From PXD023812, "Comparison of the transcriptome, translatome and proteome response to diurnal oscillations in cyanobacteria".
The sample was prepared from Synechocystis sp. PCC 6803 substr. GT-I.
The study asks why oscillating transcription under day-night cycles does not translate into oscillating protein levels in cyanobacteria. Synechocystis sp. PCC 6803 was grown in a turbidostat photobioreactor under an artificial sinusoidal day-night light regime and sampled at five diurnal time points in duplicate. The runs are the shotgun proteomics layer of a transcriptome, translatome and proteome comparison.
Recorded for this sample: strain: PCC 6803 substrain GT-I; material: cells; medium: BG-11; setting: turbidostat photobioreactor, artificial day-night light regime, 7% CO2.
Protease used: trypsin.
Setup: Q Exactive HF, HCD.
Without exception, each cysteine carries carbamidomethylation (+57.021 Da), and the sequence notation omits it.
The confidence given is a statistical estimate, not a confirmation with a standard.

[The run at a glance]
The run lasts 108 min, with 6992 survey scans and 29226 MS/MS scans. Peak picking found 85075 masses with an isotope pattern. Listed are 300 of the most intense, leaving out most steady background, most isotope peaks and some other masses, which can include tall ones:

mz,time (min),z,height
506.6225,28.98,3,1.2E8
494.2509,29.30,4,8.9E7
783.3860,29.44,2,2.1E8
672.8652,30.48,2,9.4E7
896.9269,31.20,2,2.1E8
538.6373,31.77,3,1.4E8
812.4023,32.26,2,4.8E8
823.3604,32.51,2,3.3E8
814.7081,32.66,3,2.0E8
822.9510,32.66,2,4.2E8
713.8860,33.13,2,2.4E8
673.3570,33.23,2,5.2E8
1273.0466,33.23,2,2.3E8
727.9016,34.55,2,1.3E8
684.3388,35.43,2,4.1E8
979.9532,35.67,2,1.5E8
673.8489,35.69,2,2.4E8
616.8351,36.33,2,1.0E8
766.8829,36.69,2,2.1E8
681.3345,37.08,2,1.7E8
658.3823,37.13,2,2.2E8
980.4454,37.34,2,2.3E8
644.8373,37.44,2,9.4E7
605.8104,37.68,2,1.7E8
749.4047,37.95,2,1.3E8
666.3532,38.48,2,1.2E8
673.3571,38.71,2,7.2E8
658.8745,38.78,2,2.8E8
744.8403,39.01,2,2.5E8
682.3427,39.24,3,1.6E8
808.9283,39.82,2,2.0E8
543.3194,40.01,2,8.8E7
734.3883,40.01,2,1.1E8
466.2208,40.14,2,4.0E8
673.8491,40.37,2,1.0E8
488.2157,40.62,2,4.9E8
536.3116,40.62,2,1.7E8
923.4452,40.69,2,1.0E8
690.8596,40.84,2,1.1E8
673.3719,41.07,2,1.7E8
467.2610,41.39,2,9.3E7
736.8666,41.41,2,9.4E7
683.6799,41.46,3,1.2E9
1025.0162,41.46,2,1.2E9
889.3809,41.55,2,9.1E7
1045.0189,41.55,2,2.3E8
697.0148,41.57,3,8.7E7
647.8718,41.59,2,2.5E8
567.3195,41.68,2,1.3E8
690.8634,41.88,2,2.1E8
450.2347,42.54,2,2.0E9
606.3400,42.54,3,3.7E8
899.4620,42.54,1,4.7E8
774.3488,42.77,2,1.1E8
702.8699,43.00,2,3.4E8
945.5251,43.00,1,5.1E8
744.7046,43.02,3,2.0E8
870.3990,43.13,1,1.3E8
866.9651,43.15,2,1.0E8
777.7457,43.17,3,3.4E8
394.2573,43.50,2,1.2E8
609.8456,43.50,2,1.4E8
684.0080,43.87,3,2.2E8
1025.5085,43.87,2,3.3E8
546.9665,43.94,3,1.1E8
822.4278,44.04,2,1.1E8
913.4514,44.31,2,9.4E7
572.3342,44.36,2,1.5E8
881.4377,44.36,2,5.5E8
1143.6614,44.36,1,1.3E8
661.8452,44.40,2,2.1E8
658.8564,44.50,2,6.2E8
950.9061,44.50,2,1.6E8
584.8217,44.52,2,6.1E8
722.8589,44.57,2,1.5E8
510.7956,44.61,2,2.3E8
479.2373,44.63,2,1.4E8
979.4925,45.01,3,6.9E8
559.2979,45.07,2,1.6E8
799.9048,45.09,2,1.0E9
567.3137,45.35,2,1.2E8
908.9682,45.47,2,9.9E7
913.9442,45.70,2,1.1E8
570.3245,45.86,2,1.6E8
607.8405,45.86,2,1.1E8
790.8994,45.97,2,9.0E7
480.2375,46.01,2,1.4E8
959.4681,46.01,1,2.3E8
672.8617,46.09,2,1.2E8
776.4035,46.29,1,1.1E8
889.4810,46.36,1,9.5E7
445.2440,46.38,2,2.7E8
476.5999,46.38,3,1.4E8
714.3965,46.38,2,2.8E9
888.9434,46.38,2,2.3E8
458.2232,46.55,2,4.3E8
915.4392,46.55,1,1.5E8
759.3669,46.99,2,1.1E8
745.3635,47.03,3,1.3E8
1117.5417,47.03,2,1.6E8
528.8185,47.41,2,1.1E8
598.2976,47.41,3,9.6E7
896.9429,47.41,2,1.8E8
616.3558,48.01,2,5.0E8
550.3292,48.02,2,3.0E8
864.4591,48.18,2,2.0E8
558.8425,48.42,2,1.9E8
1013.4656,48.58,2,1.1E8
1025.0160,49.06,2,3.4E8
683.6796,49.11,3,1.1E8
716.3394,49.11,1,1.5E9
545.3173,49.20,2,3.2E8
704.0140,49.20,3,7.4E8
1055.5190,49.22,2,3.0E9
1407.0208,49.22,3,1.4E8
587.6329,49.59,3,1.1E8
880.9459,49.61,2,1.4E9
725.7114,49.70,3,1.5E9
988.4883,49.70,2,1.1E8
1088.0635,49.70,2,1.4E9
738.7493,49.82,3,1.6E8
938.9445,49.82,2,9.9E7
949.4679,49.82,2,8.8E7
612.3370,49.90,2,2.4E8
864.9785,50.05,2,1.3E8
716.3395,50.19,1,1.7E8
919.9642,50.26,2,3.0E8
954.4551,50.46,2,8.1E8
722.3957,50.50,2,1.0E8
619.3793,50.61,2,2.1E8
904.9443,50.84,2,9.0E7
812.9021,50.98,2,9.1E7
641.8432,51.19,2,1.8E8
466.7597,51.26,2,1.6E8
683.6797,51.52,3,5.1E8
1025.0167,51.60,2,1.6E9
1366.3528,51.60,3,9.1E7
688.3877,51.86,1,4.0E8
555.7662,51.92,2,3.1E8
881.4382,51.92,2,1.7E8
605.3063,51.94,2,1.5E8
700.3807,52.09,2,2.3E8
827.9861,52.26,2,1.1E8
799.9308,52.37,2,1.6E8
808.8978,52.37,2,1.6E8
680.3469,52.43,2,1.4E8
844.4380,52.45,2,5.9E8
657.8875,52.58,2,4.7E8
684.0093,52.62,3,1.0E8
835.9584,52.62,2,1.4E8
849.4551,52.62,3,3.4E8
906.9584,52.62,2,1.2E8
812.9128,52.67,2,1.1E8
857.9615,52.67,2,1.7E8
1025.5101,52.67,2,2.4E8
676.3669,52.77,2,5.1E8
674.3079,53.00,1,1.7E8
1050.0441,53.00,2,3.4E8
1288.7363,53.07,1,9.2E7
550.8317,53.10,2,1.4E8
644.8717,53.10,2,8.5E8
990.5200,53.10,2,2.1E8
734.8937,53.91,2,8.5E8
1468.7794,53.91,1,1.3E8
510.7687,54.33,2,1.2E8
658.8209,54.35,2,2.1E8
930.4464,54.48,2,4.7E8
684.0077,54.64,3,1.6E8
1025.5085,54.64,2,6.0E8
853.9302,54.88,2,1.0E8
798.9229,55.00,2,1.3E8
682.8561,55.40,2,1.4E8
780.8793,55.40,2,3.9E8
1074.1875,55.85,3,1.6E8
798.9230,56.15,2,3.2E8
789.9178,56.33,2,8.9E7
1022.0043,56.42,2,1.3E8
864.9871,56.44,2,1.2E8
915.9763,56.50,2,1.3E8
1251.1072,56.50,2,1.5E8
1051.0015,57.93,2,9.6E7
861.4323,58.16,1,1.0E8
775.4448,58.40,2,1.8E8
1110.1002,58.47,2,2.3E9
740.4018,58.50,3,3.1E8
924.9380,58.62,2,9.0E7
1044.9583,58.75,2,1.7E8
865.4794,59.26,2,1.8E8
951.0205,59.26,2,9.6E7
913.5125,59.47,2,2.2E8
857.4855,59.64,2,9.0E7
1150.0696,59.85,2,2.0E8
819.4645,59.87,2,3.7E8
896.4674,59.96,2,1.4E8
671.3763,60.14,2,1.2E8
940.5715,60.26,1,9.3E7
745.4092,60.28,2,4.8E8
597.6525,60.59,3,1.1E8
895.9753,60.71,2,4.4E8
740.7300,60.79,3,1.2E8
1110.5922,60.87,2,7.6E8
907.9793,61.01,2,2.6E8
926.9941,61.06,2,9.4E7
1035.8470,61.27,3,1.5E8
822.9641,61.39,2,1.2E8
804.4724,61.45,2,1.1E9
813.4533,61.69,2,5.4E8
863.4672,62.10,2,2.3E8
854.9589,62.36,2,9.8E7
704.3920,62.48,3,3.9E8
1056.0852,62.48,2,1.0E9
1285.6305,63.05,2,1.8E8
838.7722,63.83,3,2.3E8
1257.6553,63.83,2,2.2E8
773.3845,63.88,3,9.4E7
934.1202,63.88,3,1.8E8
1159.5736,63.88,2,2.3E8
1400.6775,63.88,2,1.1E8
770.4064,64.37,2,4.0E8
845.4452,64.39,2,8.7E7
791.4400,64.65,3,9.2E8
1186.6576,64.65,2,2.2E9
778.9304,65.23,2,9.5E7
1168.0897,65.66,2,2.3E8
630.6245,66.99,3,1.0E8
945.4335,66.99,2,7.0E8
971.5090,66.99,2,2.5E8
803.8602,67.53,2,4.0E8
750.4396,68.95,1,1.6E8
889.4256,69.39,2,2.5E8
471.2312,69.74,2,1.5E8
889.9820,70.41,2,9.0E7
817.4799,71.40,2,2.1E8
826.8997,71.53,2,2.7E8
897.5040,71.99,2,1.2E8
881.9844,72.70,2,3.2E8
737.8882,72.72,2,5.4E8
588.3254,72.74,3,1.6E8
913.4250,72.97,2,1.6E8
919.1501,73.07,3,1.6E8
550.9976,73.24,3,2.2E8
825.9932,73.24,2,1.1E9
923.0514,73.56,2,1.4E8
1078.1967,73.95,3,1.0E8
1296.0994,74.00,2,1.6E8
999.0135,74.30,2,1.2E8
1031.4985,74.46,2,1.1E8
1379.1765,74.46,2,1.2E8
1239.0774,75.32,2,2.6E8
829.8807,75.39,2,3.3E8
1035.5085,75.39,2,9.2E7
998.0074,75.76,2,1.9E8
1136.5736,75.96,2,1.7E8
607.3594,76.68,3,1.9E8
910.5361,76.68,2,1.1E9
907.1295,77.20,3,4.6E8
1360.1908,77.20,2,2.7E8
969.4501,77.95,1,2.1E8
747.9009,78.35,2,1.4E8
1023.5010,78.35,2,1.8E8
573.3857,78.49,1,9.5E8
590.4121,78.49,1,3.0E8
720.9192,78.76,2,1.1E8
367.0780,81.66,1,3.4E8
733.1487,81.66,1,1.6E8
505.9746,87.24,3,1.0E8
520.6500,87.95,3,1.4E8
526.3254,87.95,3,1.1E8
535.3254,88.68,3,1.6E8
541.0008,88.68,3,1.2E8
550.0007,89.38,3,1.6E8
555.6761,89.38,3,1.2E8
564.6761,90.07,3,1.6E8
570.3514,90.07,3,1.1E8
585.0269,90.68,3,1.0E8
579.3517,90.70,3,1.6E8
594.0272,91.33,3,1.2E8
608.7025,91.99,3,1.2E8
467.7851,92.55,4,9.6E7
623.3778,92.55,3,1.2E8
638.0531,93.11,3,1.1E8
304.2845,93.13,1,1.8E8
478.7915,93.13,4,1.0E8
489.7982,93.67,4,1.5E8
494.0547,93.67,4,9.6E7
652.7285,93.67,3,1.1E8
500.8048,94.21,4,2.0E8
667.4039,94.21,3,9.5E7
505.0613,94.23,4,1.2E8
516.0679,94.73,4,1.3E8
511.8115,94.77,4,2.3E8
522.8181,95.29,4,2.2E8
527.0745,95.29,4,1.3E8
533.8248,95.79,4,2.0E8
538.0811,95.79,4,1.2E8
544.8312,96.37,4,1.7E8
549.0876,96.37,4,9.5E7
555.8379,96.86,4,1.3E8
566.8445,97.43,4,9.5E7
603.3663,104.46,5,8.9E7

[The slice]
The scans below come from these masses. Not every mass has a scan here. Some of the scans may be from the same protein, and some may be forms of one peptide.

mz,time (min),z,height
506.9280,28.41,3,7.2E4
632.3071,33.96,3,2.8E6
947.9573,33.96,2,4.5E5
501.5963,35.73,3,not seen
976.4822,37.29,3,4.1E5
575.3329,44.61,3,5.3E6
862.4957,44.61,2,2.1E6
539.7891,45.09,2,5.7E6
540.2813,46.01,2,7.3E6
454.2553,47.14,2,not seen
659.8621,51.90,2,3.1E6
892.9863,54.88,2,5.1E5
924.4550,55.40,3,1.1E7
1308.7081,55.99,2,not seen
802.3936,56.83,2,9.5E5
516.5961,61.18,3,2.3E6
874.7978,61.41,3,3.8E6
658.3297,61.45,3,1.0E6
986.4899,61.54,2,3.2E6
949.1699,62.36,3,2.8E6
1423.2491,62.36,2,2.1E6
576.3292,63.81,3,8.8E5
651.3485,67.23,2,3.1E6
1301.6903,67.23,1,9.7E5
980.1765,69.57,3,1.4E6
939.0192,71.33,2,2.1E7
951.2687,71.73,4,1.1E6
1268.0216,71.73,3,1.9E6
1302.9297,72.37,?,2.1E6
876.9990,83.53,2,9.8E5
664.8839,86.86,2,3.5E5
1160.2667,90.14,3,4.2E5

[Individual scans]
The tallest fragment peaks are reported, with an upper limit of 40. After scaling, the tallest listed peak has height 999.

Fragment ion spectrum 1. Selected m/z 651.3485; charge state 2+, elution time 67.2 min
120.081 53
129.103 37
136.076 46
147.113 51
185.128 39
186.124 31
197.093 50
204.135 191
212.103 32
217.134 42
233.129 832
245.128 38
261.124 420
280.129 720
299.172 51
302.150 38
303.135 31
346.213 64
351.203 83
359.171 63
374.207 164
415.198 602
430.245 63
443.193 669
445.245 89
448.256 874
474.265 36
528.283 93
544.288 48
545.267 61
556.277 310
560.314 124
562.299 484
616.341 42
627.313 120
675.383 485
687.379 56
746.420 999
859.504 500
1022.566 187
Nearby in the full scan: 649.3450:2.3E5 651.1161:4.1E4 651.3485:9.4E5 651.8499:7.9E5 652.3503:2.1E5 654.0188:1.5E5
Match: (pyro)-QAPYLAINPFGK 99%
Protein: Glutathione S-transferase (gst, Q55139)
Peaks accounted for: 746.420 is y7 | 448.256 is y4 | 233.129 is int. PY-CO | 280.129 is b3 | 443.193 is b4 | 415.198 is a4 | 859.504 is y8 | 675.383 is y6 | 562.299 is y5 | 261.124 is int. PY | 556.277 is b5 | 204.135 is y2 | 1022.566 is y9 | 374.207 is int. PYL | 560.314 is y10++ | 627.313 is b6 | 528.283 is a5 | 445.245 is int. APYL | 351.203 is y3 | 430.245 is y4-H2O | 359.171 is int. NPF | 545.267 is y5-NH3 | 120.081 is immonium F | 147.113 is y1 | 299.172 is int. AIN | 136.076 is immonium Y | 217.134 is int. PF-CO | 185.128 is int. LA | 302.150 is int. PFG | 245.128 is int. PF | 129.103 is y1-H2O | 212.103 is int. NP | 186.124 is y2-H2O

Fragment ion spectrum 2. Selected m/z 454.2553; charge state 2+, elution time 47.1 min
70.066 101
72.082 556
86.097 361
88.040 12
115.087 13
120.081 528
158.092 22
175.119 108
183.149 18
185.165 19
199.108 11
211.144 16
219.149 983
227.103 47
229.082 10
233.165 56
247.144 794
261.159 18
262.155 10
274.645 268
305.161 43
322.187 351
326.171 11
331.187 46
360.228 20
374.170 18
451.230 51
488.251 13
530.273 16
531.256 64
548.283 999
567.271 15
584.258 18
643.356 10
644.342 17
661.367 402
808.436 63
Match: VFLPEFR 99%
Protein: Cation or drug efflux system protein (slr0794, Q55935)
Peaks accounted for: 548.283 is y4 | 219.149 is a2 | 247.144 is b2 | 72.082 is immonium V | 120.081 is immonium F | 661.367 is y5 | 86.097 is immonium L/I | 322.187 is y2 | 274.645 is y4++ | 175.119 is y1 | 70.066 is immonium P | 531.256 is y4-NH3 | 808.436 is y6 | 233.165 is int. FL-CO | 451.230 is y3 | 227.103 is int. PE | 331.187 is y5++ | 305.161 is y2-NH3 | 158.092 is y1-NH3 | 360.228 is b3 | 183.149 is int. LP-CO | 374.170 is int. PEF | 261.159 is int. FL | 644.342 is y5-NH3 | 211.144 is int. LP | 530.273 is y4-H2O | 199.108 is int. PE-CO | 643.356 is y5-H2O

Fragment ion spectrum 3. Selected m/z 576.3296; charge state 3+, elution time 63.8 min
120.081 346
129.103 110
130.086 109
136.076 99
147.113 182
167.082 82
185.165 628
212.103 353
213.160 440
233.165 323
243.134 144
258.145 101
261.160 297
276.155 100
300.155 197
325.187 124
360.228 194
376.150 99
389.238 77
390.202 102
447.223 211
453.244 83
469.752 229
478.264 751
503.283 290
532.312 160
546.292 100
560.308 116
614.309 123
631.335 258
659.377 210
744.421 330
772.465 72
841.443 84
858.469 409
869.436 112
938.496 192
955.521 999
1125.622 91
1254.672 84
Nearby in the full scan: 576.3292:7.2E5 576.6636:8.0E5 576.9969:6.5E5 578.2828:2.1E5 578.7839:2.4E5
Match: VLFLEGLPNLQNLEK 99%
Protein: Bacterioferritin BfrB (bfrB, P73287)
Peaks accounted for: 955.521 is y8 | 478.264 is y8++ | 185.165 is a2 | 213.160 is b2 | 858.469 is y7 | 212.103 is int. PN | 120.081 is immonium F | 744.421 is y6 | 233.165 is int. LF-CO | 261.160 is int. LF | 503.283 is y4 | 631.335 is y5 | 469.752 is y8-NH3++ | 447.223 is int. FLEG | 659.377 is b6 | 300.155 is int. LEG | 360.228 is b3 | 938.496 is y8-NH3 | 147.113 is y1 | 243.134 is int. LE | 325.187 is int. LPN | 614.309 is y5-NH3 | 129.103 is y1-H2O | 130.086 is y1-NH3 | 390.202 is int. FLE | 258.145 is y2-H2O | 276.155 is y2 | 1125.622 is y10 | 1254.672 is y11 | 841.443 is y7-NH3 | 453.244 is int. PNLQ | 389.238 is y3 | 772.465 is b7

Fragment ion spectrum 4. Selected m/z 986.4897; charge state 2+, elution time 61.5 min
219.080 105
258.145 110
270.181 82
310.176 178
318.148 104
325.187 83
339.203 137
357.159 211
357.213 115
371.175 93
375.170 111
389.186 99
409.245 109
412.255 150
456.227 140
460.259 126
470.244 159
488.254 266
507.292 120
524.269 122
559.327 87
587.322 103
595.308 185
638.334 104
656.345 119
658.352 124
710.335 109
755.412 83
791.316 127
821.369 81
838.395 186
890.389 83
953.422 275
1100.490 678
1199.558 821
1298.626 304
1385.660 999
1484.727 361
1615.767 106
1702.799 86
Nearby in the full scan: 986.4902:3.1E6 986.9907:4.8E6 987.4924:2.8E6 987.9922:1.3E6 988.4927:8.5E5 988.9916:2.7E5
Match: VGLSMVSVVFDQDADVYK 99%
Protein: Cation or drug efflux system protein (slr0794, Q55935)
Peaks accounted for: 1385.660 is y12 | 1199.558 is y10 | 1100.490 is y9 | 1484.727 is y13 | 1298.626 is y11 | 953.422 is y8 | 488.254 is b5 | 838.395 is y7 | 595.308 is y5 | 310.176 is y2 | 470.244 is b5-H2O | 339.203 is b4-H2O | 460.259 is a5 | 524.269 is y4 | 656.345 is b7-H2O | 357.213 is b4 | 258.145 is int. GLS | 409.245 is y3 | 710.335 is y6 | 1615.767 is y14 | 219.080 is int. SM | 318.148 is int. SMV | 587.322 is b6 | 389.186 is int. GLSM | 559.327 is a6 | 1702.799 is y15 | 755.412 is b8-H2O | 270.181 is b3 | 821.369 is y7-NH3

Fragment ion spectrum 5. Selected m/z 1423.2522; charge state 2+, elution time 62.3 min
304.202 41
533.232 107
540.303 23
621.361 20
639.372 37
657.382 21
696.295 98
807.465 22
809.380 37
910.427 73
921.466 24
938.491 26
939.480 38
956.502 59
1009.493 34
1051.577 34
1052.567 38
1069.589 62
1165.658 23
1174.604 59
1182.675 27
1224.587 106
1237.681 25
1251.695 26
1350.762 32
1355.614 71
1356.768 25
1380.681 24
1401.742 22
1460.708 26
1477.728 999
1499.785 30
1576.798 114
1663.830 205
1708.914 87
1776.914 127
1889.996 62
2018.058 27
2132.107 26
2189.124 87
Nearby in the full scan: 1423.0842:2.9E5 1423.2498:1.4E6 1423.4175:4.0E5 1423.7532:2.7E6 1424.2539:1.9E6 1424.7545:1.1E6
Match: LLETTVGNQLLSVPGVSQVTLYGGDER 99%
Protein: Cation or drug efflux system protein (slr0794, Q55935)
Peaks accounted for: 1477.728 is y14 | 1663.830 is y16 | 1776.914 is y17 | 1576.798 is y15 | 533.232 is y5 | 1224.587 is y11 | 696.295 is y6 | 2189.124 is y21 | 910.427 is y8 | 1069.589 is b10 | 1889.996 is y18 | 956.502 is b9 | 1052.567 is b10-NH3 | 939.480 is b9-NH3 | 809.380 is y7 | 639.372 is b6-H2O | 1051.577 is b10-H2O | 1009.493 is y9 | 1350.762 is b13-H2O | 2018.058 is y19 | 1182.675 is b11 | 2132.107 is y20 | 938.491 is b9-H2O | 1251.695 is b12-H2O | 1460.708 is y14-NH3 | 1380.681 is y13 | 540.303 is b5-H2O | 657.382 is b6

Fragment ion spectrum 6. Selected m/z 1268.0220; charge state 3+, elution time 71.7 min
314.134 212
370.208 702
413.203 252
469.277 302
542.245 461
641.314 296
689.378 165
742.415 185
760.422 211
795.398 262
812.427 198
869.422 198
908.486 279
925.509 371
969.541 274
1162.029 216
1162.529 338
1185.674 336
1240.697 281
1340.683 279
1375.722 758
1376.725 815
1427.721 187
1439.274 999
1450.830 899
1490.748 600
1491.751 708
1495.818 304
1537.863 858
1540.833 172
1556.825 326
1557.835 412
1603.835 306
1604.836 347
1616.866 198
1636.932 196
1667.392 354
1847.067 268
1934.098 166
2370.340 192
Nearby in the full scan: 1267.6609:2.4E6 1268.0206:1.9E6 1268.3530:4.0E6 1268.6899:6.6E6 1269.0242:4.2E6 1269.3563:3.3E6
Match: LQQVTNQLPEGSHPPEISPLVSPLGTIVQYAFTIK 90%
Protein: Cation or drug efflux system protein (slr0794, Q55935)
Peaks accounted for: 1439.274 is y27++ | 1450.830 is y13 | 1537.863 is y14 | 370.208 is b3 | 925.509 is b8 | 1667.392 is y31++ | 1185.674 is y22++ | 1603.835 is b30-NH3++ | 1495.818 is y28++ | 469.277 is b4 | 1240.697 is y11 | 908.486 is b8-NH3 | 969.541 is y8 | 1847.067 is y17 | 795.398 is b7-NH3 | 812.427 is b7 | 1616.866 is y30++ | 1636.932 is y15 | 2370.340 is y22 | 742.415 is y6 | 1934.098 is y18
Apparently also in the isolation window: LTAIGPGTVTAAQFEVPSEVEVIDPNQYIATLAEGAK (3+, m/z 1267.33): 760.422 is y8 | 1375.722 is y13 | 1490.748 is y14 | 1556.825 is b16

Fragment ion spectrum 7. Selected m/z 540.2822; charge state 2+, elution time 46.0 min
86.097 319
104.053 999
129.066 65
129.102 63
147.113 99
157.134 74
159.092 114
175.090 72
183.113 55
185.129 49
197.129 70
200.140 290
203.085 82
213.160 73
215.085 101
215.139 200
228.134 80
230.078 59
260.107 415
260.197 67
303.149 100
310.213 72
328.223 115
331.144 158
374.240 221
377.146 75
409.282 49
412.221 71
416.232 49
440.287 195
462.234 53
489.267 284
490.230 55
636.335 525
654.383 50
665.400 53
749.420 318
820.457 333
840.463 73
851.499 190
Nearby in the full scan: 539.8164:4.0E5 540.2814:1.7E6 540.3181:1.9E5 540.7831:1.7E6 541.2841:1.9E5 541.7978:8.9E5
Match: AGMALFN(deam)NLK 95%
Protein: Cation or drug efflux system protein (slr0794, Q55935)
Peaks accounted for: 104.053 is immonium M | 636.335 is y5 | 260.107 is b3 | 820.457 is y7 | 86.097 is immonium L/I | 749.420 is y6 | 200.140 is int. NL-CO | 489.267 is y4 | 374.240 is y3 | 331.144 is b4 | 303.149 is a4 | 147.113 is y1 | 203.085 is int. MA | 228.134 is int. NL | 377.146 is int. FN(deam)N | 157.134 is int. AL-CO | 175.090 is int. MA-CO | 260.197 is y2 | 129.066 is b2 | 129.102 is y1-H2O | 230.078 is int. N(deam)N | 490.230 is int. LFN(deam)N | 185.129 is int. AL

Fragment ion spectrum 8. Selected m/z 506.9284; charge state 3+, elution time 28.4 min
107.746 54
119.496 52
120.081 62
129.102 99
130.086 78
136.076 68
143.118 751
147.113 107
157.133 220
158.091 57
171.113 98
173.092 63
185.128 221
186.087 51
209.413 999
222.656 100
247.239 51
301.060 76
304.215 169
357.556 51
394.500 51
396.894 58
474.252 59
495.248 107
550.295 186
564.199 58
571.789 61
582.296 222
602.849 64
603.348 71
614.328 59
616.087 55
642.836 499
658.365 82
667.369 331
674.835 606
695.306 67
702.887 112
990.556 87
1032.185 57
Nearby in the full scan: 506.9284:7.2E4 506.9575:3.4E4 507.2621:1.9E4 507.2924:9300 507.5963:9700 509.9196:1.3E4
Match: GLGQM(ox)QSIEDLRR 90%
Protein: Cation or drug efflux system protein (slr0794, Q55935)
Peaks accounted for: 143.118 is a2 | 674.835 is y11++ | 642.836 is y11-CH4SO++ | 582.296 is y9++ | 550.295 is y9-CH4SO++ | 222.656 is y3++ | 171.113 is b2 | 158.091 is y1-NH3

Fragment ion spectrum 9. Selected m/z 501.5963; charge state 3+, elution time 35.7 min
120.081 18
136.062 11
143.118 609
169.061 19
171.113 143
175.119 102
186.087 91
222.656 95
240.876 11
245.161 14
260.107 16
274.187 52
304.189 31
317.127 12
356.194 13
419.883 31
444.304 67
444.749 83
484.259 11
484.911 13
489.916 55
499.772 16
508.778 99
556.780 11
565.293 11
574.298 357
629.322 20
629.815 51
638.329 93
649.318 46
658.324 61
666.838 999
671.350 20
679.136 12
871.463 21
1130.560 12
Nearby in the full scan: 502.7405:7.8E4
Relative to scan 8, the neutral mass is about 16.00 Da lighter. Recurring here: scan 8's b2 and y3++. Moved by the same mass, divided by the ion's charge: scan 8's y9++ to 574.298, y11++ to 666.838.
Match: GLGQMQSIEDLRR 99%
Protein: Cation or drug efflux system protein (slr0794, Q55935)
Peaks accounted for: 666.838 is y11++ | 143.118 is a2 | 574.298 is y9++ | 171.113 is b2 | 175.119 is y1 | 508.778 is y8++ | 222.656 is y3++ | 638.329 is y10++ | 186.087 is int. GQ | 444.749 is y7++ | 444.304 is y3 | 658.324 is y11-NH3++ | 629.815 is y10-NH3++ | 871.463 is y7-NH3 | 629.322 is y10-H2O++ | 671.350 is y5-NH3 | 499.772 is y8-H2O++ | 260.107 is int. QM | 356.194 is b4 | 1130.560 is y9-NH3 | 317.127 is int. GQM | 565.293 is y9-H2O++

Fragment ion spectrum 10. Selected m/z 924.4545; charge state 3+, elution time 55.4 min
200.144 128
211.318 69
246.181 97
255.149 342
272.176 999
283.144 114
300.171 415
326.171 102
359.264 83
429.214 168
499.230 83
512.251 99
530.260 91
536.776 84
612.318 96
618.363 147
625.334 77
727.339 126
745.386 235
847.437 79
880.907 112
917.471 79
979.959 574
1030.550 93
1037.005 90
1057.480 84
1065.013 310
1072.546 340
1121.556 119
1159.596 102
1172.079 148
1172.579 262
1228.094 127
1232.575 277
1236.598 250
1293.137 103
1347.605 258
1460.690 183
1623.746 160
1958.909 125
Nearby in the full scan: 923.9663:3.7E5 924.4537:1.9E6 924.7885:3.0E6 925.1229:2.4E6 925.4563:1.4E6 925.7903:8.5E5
Match: WLETLGIPTHYIDCPQNDQMLVK 99%
Protein: Phosphoribosylaminoimidazole-succinocarboxamide synthase (purC, P73471)
Peaks accounted for: 272.176 is a2 | 979.959 is y16++ | 300.171 is b2 | 1072.546 is y9 | 1065.013 is y18++ | 1232.575 is y10 | 1172.579 is y20++ 13C | 1347.605 is y11 | 1236.598 is y21++ | 1460.690 is y12 | 429.214 is b3 | 1623.746 is y13 | 1172.079 is y20++ | 618.363 is y5 | 1228.094 is y21-NH3++ | 727.339 is int. PTHYID | 1958.909 is y16 | 1121.556 is y19++ | 880.907 is y14++ | 1293.137 is y22++ | 512.251 is b4-H2O | 246.181 is y2 | 612.318 is int. PTHYI | 530.260 is b4 | 536.776 is y9++ | 359.264 is y3 | 499.230 is int. PTHY | 847.437 is y7 | 625.334 is b5-H2O

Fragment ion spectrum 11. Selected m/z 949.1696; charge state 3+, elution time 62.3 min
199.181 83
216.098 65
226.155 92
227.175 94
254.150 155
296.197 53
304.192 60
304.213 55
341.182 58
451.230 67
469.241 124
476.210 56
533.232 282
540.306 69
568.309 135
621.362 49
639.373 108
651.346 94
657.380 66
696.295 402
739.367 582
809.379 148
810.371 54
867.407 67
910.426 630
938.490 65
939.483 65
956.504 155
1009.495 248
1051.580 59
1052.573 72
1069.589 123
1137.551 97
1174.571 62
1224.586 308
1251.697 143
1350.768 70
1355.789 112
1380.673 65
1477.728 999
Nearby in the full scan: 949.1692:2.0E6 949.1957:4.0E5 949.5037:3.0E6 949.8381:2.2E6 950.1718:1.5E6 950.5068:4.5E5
The same neutral mass as scan 5, at another charge and at about the same time. Shared peaks include scan 5's y5, y6, y7, y8, y9, y11, y13 and y14.
Match: LLETTVGNQLLSVPGVSQVTLYGGDER 99%
Protein: Cation or drug efflux system protein (slr0794, Q55935)
Peaks accounted for: 1477.728 is y14 | 910.426 is y8 | 739.367 is y14++ | 696.295 is y6 | 1224.586 is y11 | 533.232 is y5 | 1009.495 is y9 | 956.504 is b9 | 254.150 is int. VPG | 809.379 is y7 | 1251.697 is b12-H2O | 568.309 is int. PGVSQV | 469.241 is int. PGVSQ | 1069.589 is b10 | 639.373 is b6-H2O | 1137.551 is y10 | 227.175 is b2 | 199.181 is a2 | 1350.768 is b13-H2O | 540.306 is b5-H2O | 657.380 is b6 | 939.483 is b9-NH3 | 1380.673 is y13 | 216.098 is int. SQ | 938.490 is b9-H2O | 1051.580 is b10-H2O | 341.182 is int. SVPG | 476.210 is y4

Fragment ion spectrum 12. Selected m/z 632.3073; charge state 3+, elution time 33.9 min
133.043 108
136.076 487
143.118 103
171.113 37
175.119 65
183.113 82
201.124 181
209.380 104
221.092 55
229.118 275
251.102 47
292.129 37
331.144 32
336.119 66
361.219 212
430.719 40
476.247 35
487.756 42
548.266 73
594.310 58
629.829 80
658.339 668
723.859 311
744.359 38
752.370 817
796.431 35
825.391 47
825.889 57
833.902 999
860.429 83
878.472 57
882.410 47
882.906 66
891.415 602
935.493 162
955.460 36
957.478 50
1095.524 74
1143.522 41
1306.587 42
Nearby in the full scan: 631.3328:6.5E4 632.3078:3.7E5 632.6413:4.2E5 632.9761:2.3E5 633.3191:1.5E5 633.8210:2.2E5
Match: IDYGMGANVVNREDVSR 99%
Protein: Cation or drug efflux system protein (slr0794, Q55935)
Peaks accounted for: 833.902 is y15++ | 752.370 is y14++ | 658.339 is y12++ | 891.415 is y16++ | 136.076 is immonium Y | 723.859 is y13++ | 229.118 is b2 | 361.219 is y3 | 201.124 is a2 | 629.829 is y11++ | 336.119 is int. DYG | 882.906 is y16-NH3++ | 175.119 is y1 | 594.310 is y10++ | 825.889 is y15-NH3++ 13C | 221.092 is int. YG | 957.478 is y8-NH3 | 882.410 is y16-H2O++ | 825.391 is y15-NH3++ | 487.756 is y8++ | 744.359 is y6-NH3 | 476.247 is y4

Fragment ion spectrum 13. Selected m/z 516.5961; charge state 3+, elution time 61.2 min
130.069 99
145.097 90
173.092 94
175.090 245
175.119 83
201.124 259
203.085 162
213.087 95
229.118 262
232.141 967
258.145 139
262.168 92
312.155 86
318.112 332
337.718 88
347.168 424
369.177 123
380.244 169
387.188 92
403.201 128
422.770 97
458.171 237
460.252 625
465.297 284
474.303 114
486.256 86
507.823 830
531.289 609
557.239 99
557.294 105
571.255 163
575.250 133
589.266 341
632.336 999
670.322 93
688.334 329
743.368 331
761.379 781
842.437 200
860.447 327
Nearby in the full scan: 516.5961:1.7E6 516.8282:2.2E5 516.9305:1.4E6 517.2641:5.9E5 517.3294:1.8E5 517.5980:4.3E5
Match: MADISAVVETALN(deam)GR 99%
Protein: Cation or drug efflux system protein (slr0794, Q55935)
Peaks accounted for: 632.336 is y6 | 232.141 is y2 | 761.379 is y7 | 460.252 is y4 | 531.289 is y5 | 347.168 is y3 | 589.266 is b6 | 318.112 is b3 | 743.368 is y7-H2O | 688.334 is b7 | 860.447 is y8 | 229.118 is int. DI | 201.124 is int. IS | 175.090 is a2 | 842.437 is y8-H2O | 571.255 is b6-H2O | 203.085 is b2 | 258.145 is int. SAV | 173.092 is int. TA | 670.322 is b7-H2O | 387.188 is int. ADIS | 145.097 is int. TA-CO | 175.119 is y1

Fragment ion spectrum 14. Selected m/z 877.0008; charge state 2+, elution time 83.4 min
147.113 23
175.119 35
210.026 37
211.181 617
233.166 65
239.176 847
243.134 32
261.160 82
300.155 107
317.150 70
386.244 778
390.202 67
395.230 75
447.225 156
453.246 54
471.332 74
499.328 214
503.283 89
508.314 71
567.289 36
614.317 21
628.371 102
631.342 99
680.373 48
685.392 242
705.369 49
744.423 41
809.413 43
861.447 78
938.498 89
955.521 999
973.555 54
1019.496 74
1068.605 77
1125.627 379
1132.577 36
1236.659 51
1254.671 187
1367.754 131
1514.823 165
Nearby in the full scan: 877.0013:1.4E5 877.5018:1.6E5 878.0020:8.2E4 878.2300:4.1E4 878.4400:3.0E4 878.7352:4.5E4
Relative to scan 3, the neutral mass is about 26.02 Da heavier. Recurring here: that scan's y1, y4, y5, y6, y8, y10 and y11. Moved by the same mass: that scan's b2 to 239.176, b3 to 386.244, b6 to 685.392.
Match: (+26)-VLFLEGLPNLQNLEK 90%
Protein: Bacterioferritin BfrB (bfrB, P73287)
Peaks accounted for: 955.521 is y8 | 239.176 is b2 | 386.244 is b3 | 211.181 is a2 | 1125.627 is y10 | 685.392 is b6 | 499.328 is b4 | 1254.671 is y11 | 1514.823 is y13 | 447.225 is int. FLEG | 1367.754 is y12 | 300.155 is int. LEG | 628.371 is b5 | 631.342 is y5 | 503.283 is y4 | 938.498 is y8-NH3 | 261.160 is int. LF | 1068.605 is y9 | 471.332 is a4 | 390.202 is int. FLE | 233.166 is int. LF-CO | 453.246 is int. PNLQ | 1236.659 is y11-H2O | 680.373 is int. PNLQNL | 744.423 is y6 | 567.289 is int. PNLQN | 243.134 is int. LE | 147.113 is y1 | 614.317 is y5-NH3

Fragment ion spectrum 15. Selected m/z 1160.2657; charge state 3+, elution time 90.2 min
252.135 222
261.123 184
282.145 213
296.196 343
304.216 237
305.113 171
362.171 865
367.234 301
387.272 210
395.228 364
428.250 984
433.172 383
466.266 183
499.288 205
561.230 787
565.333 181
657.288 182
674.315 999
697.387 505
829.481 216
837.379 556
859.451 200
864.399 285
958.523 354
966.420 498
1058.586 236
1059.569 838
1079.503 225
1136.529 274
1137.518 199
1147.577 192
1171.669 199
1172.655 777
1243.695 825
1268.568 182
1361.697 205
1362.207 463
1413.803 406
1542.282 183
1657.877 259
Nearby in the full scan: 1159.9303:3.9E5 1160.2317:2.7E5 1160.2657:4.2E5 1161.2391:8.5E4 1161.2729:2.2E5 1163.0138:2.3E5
Match: no confident match

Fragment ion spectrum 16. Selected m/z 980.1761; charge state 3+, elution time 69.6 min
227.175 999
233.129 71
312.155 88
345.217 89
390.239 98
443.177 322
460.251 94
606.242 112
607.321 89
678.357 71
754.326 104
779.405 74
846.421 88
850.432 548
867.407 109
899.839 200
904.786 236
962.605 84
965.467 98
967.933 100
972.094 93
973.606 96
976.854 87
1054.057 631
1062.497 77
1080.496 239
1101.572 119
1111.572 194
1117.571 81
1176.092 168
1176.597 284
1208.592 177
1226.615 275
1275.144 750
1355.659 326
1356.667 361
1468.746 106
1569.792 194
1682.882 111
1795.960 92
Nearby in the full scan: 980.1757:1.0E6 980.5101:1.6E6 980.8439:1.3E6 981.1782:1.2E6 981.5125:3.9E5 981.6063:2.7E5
Match: ILYPTEDPDVLLTIFKDDATAFNAQK 99%
Protein: Phosphoribosylaminoimidazole-succinocarboxamide synthase (purC, P73471)
Peaks accounted for: 227.175 is b2 | 1275.144 is y23++ | 1054.057 is y19++ | 850.432 is y23+++ | 1356.667 is y24++ | 1355.659 is y12 | 443.177 is int. PTED | 1176.597 is y21++ 13C | 1226.615 is y22++ | 1080.496 is y10 | 904.786 is y24+++ | 1569.792 is y14 | 1111.572 is y20++ | 1208.592 is y11 | 1176.092 is y21++ | 1682.882 is y15 | 1468.746 is y13 | 390.239 is b3 | 965.467 is y9 | 460.251 is y4 | 1795.960 is y16 | 607.321 is y5 | 312.155 is int. PDV | 779.405 is y7 | 678.357 is y6

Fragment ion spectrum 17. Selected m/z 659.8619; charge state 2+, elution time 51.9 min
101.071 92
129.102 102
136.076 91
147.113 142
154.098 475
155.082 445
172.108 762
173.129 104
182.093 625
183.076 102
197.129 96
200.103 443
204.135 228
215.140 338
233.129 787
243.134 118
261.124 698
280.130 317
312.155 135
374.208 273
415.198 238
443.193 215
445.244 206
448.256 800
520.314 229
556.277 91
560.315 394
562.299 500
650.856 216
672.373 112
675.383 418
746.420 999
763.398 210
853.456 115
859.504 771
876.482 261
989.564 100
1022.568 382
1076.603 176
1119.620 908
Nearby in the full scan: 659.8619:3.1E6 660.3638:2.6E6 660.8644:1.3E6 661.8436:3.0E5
Compared with scan 1, the neutral mass is about 17.03 Da heavier. The peaks in common include scan 1's y2, y4, y5, y6, y7, y8, y9 and y10++.
Match: QAPYLAINPFGK 99%
Protein: Glutathione S-transferase (gst, Q55139)
Peaks accounted for: 746.420 is y7 | 1119.620 is y10 | 448.256 is y4 | 233.129 is int. PY-CO | 859.504 is y8 | 172.108 is a2 | 261.124 is int. PY | 182.093 is b2-H2O | 562.299 is y5 | 200.103 is b2 | 675.383 is y6 | 560.315 is y10++ | 1022.568 is y9 | 280.130 is b3-NH3 | 374.208 is int. PYL | 204.135 is y2 | 650.856 is p-H2O++ | 443.193 is b4-NH3 | 445.244 is int. APYL | 147.113 is y1 | 853.456 is b8-H2O | 672.373 is int. PYLAIN | 129.102 is y1-H2O | 183.076 is b2-NH3 | 101.071 is a1 | 136.076 is immonium Y | 556.277 is b5-NH3
Apparently also in the isolation window: ELSLLDQPYIK (2+, m/z 659.87): 243.134 is b2 | 520.314 is y4 | 763.398 is y6 | 876.482 is y7 | 989.564 is y8 | 1076.603 is y9

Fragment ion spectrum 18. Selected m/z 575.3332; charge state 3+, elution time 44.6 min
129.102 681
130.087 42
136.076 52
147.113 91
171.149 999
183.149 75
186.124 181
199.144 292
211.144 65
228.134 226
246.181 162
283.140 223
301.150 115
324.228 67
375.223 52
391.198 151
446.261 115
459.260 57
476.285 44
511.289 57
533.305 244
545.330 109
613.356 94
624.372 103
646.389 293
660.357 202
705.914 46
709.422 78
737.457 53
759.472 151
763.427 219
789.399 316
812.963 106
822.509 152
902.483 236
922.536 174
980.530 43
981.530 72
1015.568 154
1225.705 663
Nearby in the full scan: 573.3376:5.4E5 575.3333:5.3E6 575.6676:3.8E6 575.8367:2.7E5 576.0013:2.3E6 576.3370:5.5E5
Match: VVDGKPILLEDVAEVK 99%
Protein: Cation or drug efflux system protein (slr0794, Q55935)
Peaks accounted for: 171.149 is a2 | 129.102 is y1-H2O | 1225.705 is y11 | 789.399 is y7 | 199.144 is b2 | 902.483 is y8 | 763.427 is y14++ | 660.357 is y6 | 186.124 is int. GK | 246.181 is y2 | 1015.568 is y9 | 822.509 is b8 | 446.261 is y4 | 301.150 is int. DGK | 545.330 is y5 | 812.963 is y15++ | 613.356 is y11++ | 147.113 is y1 | 709.422 is b7 | 183.149 is int. PI-CO | 324.228 is int. PIL | 211.144 is int. PI | 375.223 is y3 | 705.914 is y13++ | 130.087 is y1-NH3

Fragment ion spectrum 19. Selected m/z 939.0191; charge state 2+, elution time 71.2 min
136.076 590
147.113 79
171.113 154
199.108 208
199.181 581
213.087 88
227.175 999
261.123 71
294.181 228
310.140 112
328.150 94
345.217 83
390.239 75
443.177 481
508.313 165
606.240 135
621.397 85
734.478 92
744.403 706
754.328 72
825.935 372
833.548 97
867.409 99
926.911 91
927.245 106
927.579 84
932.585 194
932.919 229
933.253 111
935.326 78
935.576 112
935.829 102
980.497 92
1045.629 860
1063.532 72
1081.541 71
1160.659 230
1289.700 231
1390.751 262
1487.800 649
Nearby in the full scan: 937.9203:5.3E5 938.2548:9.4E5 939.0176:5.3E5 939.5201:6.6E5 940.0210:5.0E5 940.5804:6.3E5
Against scan 16, this peptide measures about 1061.48 Da lighter. Shared peaks include scan 16's b2 and b3. Moved by the same mass: that scan's y11 to 147.113 (y1 here), y12 to 294.181 (y2 here), y14 to 508.313 (y4 here), y15 to 621.397 (y5 here), y16 to 734.478 (y6 here).
Match: ILYPTEDPDVLLTIFK 99%
Protein: Phosphoribosylaminoimidazole-succinocarboxamide synthase (purC, P73471)
Peaks accounted for: 227.175 is b2 | 1045.629 is y9 | 744.403 is y13++ | 1487.800 is y13 | 136.076 is immonium Y | 199.181 is a2 | 443.177 is int. PTED | 825.935 is y14++ | 1390.751 is y12 | 1289.700 is y11 | 1160.659 is y10 | 294.181 is y2 | 199.108 is int. PT | 508.313 is y4 | 171.113 is int. PT-CO | 310.140 is int. PTE-H2O | 833.548 is y7 | 328.150 is int. PTE | 734.478 is y6 | 213.087 is int. DP | 621.397 is y5 | 147.113 is y1 | 390.239 is b3 | 261.123 is int. YP

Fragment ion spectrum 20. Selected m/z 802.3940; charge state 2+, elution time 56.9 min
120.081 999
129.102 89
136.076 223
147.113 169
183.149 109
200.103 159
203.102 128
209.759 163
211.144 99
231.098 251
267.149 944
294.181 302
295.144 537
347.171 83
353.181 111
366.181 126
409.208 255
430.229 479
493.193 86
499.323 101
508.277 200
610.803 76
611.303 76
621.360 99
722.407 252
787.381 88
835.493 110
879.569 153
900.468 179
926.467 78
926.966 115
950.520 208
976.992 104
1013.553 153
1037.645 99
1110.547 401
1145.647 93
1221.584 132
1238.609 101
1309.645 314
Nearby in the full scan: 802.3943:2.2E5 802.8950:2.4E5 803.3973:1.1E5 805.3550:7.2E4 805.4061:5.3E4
Match: FFAQCDITLVDFK 99%
Protein: Phosphoribosylaminoimidazole-succinocarboxamide synthase (purC, P73471)
Peaks accounted for: 120.081 is immonium F | 267.149 is a2 | 295.144 is b2 | 1110.547 is y9 | 1309.645 is y11 | 294.181 is y2 | 409.208 is y3 | 722.407 is y6 | 950.520 is y8 | 508.277 is y4 | 147.113 is y1 | 200.103 is int. AQ | 1221.584 is y10-NH3 | 366.181 is b3 | 835.493 is y7 | 1238.609 is y10 | 621.360 is y5 | 129.102 is y1-H2O | 347.171 is int. FAQ | 610.803 is y10-H2O++ | 611.303 is y10-H2O++ 13C

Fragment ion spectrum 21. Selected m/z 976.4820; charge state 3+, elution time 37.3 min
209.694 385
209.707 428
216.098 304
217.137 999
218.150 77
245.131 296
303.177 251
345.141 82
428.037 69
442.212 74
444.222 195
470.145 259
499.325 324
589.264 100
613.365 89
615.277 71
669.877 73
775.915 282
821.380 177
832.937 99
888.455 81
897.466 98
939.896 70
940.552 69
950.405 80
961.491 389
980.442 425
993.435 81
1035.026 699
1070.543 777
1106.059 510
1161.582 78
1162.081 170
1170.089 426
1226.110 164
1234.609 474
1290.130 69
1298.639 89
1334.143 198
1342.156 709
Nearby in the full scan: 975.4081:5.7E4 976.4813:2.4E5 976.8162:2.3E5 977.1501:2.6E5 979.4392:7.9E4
Match: MISQEQAAFEQNPDRQNVEVNPALAK 99%
Protein: 3-chlorobenzoate-3,4-dioxygenase (cbaB, P74141)
Peaks accounted for: 217.137 is a2 | 1070.543 is y19++ | 1342.156 is y24++ | 1035.026 is y18++ | 1106.059 is y20++ | 1234.609 is y22++ | 1170.089 is y21++ | 961.491 is y17++ | 499.325 is y5 | 216.098 is int. SQ | 245.131 is b2 | 775.915 is y14++ | 1162.081 is y21-NH3++ 13C | 589.264 is b5 | 832.937 is y15++ | 1298.639 is y23++ | 613.365 is y6 | 345.141 is int. SQE | 888.455 is y16-NH3++ | 1161.582 is y21-NH3++ | 218.150 is y2 | 442.212 is b4-H2O | 669.877 is y12++ | 940.552 is y9 | 1290.130 is y23-NH3++

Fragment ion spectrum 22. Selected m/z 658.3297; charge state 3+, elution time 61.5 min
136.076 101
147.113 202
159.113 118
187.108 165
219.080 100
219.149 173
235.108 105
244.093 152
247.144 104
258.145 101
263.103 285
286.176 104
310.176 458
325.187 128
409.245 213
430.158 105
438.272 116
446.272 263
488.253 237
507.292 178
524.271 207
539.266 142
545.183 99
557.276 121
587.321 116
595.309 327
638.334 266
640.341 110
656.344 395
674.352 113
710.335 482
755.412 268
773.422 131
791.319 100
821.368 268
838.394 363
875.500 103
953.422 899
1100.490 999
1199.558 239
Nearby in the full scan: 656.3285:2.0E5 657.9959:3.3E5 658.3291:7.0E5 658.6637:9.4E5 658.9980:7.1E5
Match: VGLSMVSVVFDQDADVYK selected as M+1 99%
Protein: Cation or drug efflux system protein (slr0794, Q55935)
Peaks accounted for: 1100.490 is y9 | 953.422 is y8 | 710.335 is y6 | 310.176 is y2 | 656.344 is b7-H2O | 838.394 is y7 | 595.309 is y5 | 263.103 is int. FD | 755.412 is b8-H2O | 821.368 is y7-NH3 | 1199.558 is y10 | 488.253 is b5 | 409.245 is y3 | 524.271 is y4 | 147.113 is y1 | 219.149 is int. VF-CO | 187.108 is int. VS | 244.093 is int. DQ | 773.422 is b8 | 159.113 is int. VS-CO | 587.321 is b6 | 674.352 is b7 | 430.158 is int. DQDA | 235.108 is int. FD-CO | 286.176 is int. VSV | 247.144 is int. VF | 258.145 is int. GLS | 136.076 is immonium Y | 219.080 is int. SM

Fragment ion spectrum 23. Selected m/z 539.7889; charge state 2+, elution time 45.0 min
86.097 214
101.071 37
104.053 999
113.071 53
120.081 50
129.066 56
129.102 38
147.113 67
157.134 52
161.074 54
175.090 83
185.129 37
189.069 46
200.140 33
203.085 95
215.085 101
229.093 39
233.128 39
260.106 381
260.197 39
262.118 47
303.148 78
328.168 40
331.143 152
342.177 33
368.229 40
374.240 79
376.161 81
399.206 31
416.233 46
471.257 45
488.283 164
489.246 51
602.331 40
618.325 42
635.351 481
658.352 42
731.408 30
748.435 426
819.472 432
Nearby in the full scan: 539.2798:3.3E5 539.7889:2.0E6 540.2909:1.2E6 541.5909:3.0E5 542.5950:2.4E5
Relative to scan 7, this peptide measures about 0.99 Da lighter. Recurring here: scan 7's b2, b3, b4, y1, y2 and y3. Moved by the same mass: that scan's y4 to 488.283, y5 to 635.351, y6 to 748.435, y7 to 819.472.
Match: AGMALFNNLK 99%
Protein: Cation or drug efflux system protein (slr0794, Q55935)
Peaks accounted for: 104.053 is immonium M | 635.351 is y5 | 819.472 is y7 | 748.435 is y6 | 260.106 is b3 | 86.097 is immonium L/I | 488.283 is y4 | 331.143 is b4 | 203.085 is int. MA | 175.090 is int. MA-CO | 376.161 is int. FNN | 374.240 is y3 | 303.148 is a4 | 147.113 is y1 | 129.066 is b2 | 161.074 is int. GM-CO | 157.134 is int. AL-CO | 489.246 is int. LFNN | 120.081 is immonium F | 262.118 is int. FN | 189.069 is int. GM | 471.257 is y4-NH3 | 618.325 is y5-NH3 | 229.093 is int. NN | 260.197 is y2 | 129.102 is y1-H2O | 101.071 is a2 | 185.129 is int. AL | 342.177 is int. NNL | 731.408 is y6-NH3

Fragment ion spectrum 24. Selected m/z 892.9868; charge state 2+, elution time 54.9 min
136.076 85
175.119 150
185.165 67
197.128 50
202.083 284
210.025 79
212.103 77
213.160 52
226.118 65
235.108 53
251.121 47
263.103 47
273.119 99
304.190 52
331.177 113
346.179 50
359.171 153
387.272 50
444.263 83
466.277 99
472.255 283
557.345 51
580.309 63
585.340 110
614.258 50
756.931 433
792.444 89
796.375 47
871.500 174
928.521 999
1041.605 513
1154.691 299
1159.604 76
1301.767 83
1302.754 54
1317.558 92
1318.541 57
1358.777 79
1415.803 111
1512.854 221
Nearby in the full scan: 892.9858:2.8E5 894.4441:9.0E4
Match: SNAPGGFLIGGGQELLVR 99%
Protein: Cation or drug efflux system protein (slr0794, Q55935)
Peaks accounted for: 928.521 is y9 | 1041.605 is y10 | 756.931 is y15++ | 1154.691 is y11 | 202.083 is b2 | 472.255 is int. PGGFL | 1512.854 is y15 | 871.500 is y8 | 359.171 is int. PGGF | 175.119 is y1 | 1415.803 is y14 | 585.340 is int. PGGFLI | 273.119 is b3 | 792.444 is y16++ | 1301.767 is y12 | 1358.777 is y13 | 212.103 is int. PGG | 185.165 is int. LV-CO | 226.118 is int. APG | 213.160 is int. LV | 614.258 is b7-NH3 | 387.272 is y3

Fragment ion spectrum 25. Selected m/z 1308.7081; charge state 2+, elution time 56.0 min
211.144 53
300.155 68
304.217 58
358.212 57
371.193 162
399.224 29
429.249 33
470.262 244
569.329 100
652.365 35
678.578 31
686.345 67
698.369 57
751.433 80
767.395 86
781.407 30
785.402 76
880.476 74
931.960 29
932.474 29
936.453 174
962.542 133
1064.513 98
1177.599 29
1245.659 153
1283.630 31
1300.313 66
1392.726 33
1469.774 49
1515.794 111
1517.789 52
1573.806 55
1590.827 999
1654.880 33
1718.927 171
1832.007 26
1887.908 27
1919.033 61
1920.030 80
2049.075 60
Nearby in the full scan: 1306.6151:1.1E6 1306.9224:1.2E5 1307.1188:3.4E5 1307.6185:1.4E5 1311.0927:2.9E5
Match: AVEAVVESLKPTFPADVQIAQTFR 90%
Protein: Cation or drug efflux system protein (slr0794, Q55935)
Peaks accounted for: 1590.827 is y14 | 470.262 is b5 | 1718.927 is y15 | 371.193 is b4 | 1245.659 is y11 | 962.542 is y8 | 569.329 is b6 | 767.395 is b8-H2O | 1920.030 is y17 13C | 785.402 is b8 | 880.476 is b9-H2O | 300.155 is b3 | 1919.033 is y17 | 2049.075 is b20-NH3 | 698.369 is b7 | 1573.806 is y14-NH3 | 1654.880 is b16 | 1392.726 is y12 | 399.224 is int. VEAV | 1832.007 is y16

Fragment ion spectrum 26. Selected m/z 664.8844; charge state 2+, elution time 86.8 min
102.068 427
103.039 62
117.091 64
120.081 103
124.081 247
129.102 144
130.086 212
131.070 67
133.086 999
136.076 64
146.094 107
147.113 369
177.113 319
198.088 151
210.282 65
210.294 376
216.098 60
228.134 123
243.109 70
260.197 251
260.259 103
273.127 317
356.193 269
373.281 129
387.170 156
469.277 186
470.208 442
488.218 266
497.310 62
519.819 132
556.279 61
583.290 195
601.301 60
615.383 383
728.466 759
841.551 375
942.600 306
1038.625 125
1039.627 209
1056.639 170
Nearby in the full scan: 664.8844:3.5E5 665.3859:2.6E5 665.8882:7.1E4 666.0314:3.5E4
Match: (fo)-MLNTLLNQILK 85%
Protein: Cation or drug efflux system protein (slr0794, Q55935)
Peaks accounted for: 728.466 is y6 | 470.208 is b4-H2O | 615.383 is y5 | 841.551 is y7 | 147.113 is y1 | 273.127 is b2 | 942.600 is y8 | 356.193 is int. LNQ | 488.218 is b4 | 260.197 is y2 | 130.086 is y1-NH3 | 583.290 is b5-H2O | 469.277 is int. LLNQ | 1056.639 is y9 | 387.170 is b3 | 198.088 is int. NT-H2O | 129.102 is y1-H2O | 519.819 is y9-H2O++ | 373.281 is y3 | 1038.625 is y9-H2O | 228.134 is int. LN | 243.109 is int. NQ | 216.098 is int. NT | 601.301 is b5

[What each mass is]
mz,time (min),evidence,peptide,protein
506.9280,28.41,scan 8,GLGQM(ox)QSIEDLRR,Cation or drug efflux system protein (Q55935)
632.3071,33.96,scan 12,IDYGMGANVVNREDVSR,Cation or drug efflux system protein (Q55935)
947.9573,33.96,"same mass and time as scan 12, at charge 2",IDYGMGANVVNREDVSR,Cation or drug efflux system protein (Q55935)
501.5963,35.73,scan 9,GLGQMQSIEDLRR,Cation or drug efflux system protein (Q55935)
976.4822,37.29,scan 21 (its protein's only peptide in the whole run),MISQEQAAFEQNPDRQNVEVNPALAK,cbaB (rests on one peptide)
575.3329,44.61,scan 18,VVDGKPILLEDVAEVK,Cation or drug efflux system protein (Q55935)
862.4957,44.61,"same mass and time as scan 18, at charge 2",VVDGKPILLEDVAEVK,Cation or drug efflux system protein (Q55935)
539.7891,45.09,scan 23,AGMALFNNLK,Cation or drug efflux system protein (Q55935)
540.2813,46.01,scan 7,AGMALFN(deam)NLK,Cation or drug efflux system protein (Q55935)
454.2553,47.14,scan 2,VFLPEFR,Cation or drug efflux system protein (Q55935)
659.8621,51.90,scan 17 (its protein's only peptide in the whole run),QAPYLAINPFGK,gst (rests on one peptide)
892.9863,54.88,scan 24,SNAPGGFLIGGGQELLVR,Cation or drug efflux system protein (Q55935)
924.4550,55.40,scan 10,WLETLGIPTHYIDCPQNDQMLVK,purC
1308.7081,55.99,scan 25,AVEAVVESLKPTFPADVQIAQTFR,Cation or drug efflux system protein (Q55935)
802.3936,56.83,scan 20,FFAQCDITLVDFK,purC
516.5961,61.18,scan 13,MADISAVVETALN(deam)GR,Cation or drug efflux system protein (Q55935)
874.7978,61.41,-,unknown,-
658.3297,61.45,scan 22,VGLSMVSVVFDQDADVYK selected as M+1,Cation or drug efflux system protein (Q55935)
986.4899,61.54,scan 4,VGLSMVSVVFDQDADVYK,Cation or drug efflux system protein (Q55935)
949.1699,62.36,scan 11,LLETTVGNQLLSVPGVSQVTLYGGDER,Cation or drug efflux system protein (Q55935)
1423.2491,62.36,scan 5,LLETTVGNQLLSVPGVSQVTLYGGDER,Cation or drug efflux system protein (Q55935)
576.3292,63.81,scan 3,VLFLEGLPNLQNLEK,bfrB
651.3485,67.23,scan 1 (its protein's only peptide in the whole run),(pyro)-QAPYLAINPFGK,gst (rests on one peptide)
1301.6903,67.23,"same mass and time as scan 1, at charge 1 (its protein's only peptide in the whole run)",(pyro)-QAPYLAINPFGK,gst (rests on one peptide)
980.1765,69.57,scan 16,ILYPTEDPDVLLTIFKDDATAFNAQK,purC
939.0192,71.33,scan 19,ILYPTEDPDVLLTIFK,purC
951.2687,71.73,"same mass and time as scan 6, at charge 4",LQQVTNQLPEGSHPPEISPLVSPLGTIVQYAFTIK,Cation or drug efflux system protein (Q55935)
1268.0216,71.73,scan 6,LQQVTNQLPEGSHPPEISPLVSPLGTIVQYAFTIK,Cation or drug efflux system protein (Q55935)
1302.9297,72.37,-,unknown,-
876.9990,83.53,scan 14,(+26)-VLFLEGLPNLQNLEK,bfrB
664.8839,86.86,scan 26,(fo)-MLNTLLNQILK,Cation or drug efflux system protein (Q55935)
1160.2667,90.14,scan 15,unknown,-

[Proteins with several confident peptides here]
- Scans 2, 4, 5, 6, 7, 8, 9, 11, 12, 13, 18, 22, 23, 24, 25 and 26: 12 peptides of Cation or drug efflux system protein (slr0794, Q55935). These scans cover residues 1-11, 92-109, 118-152, 165-191, 221-251, 256-271, 307-330, 559-565, 587-596, 736-750 and 800-816 of its 1054 residues.
- Scans 10, 16, 19 and 20: 4 peptides of Phosphoribosylaminoimidazole-succinocarboxamide synthase (purC, P73471). These scans cover residues 27-52, 73-95 and 178-190 of its 264 residues.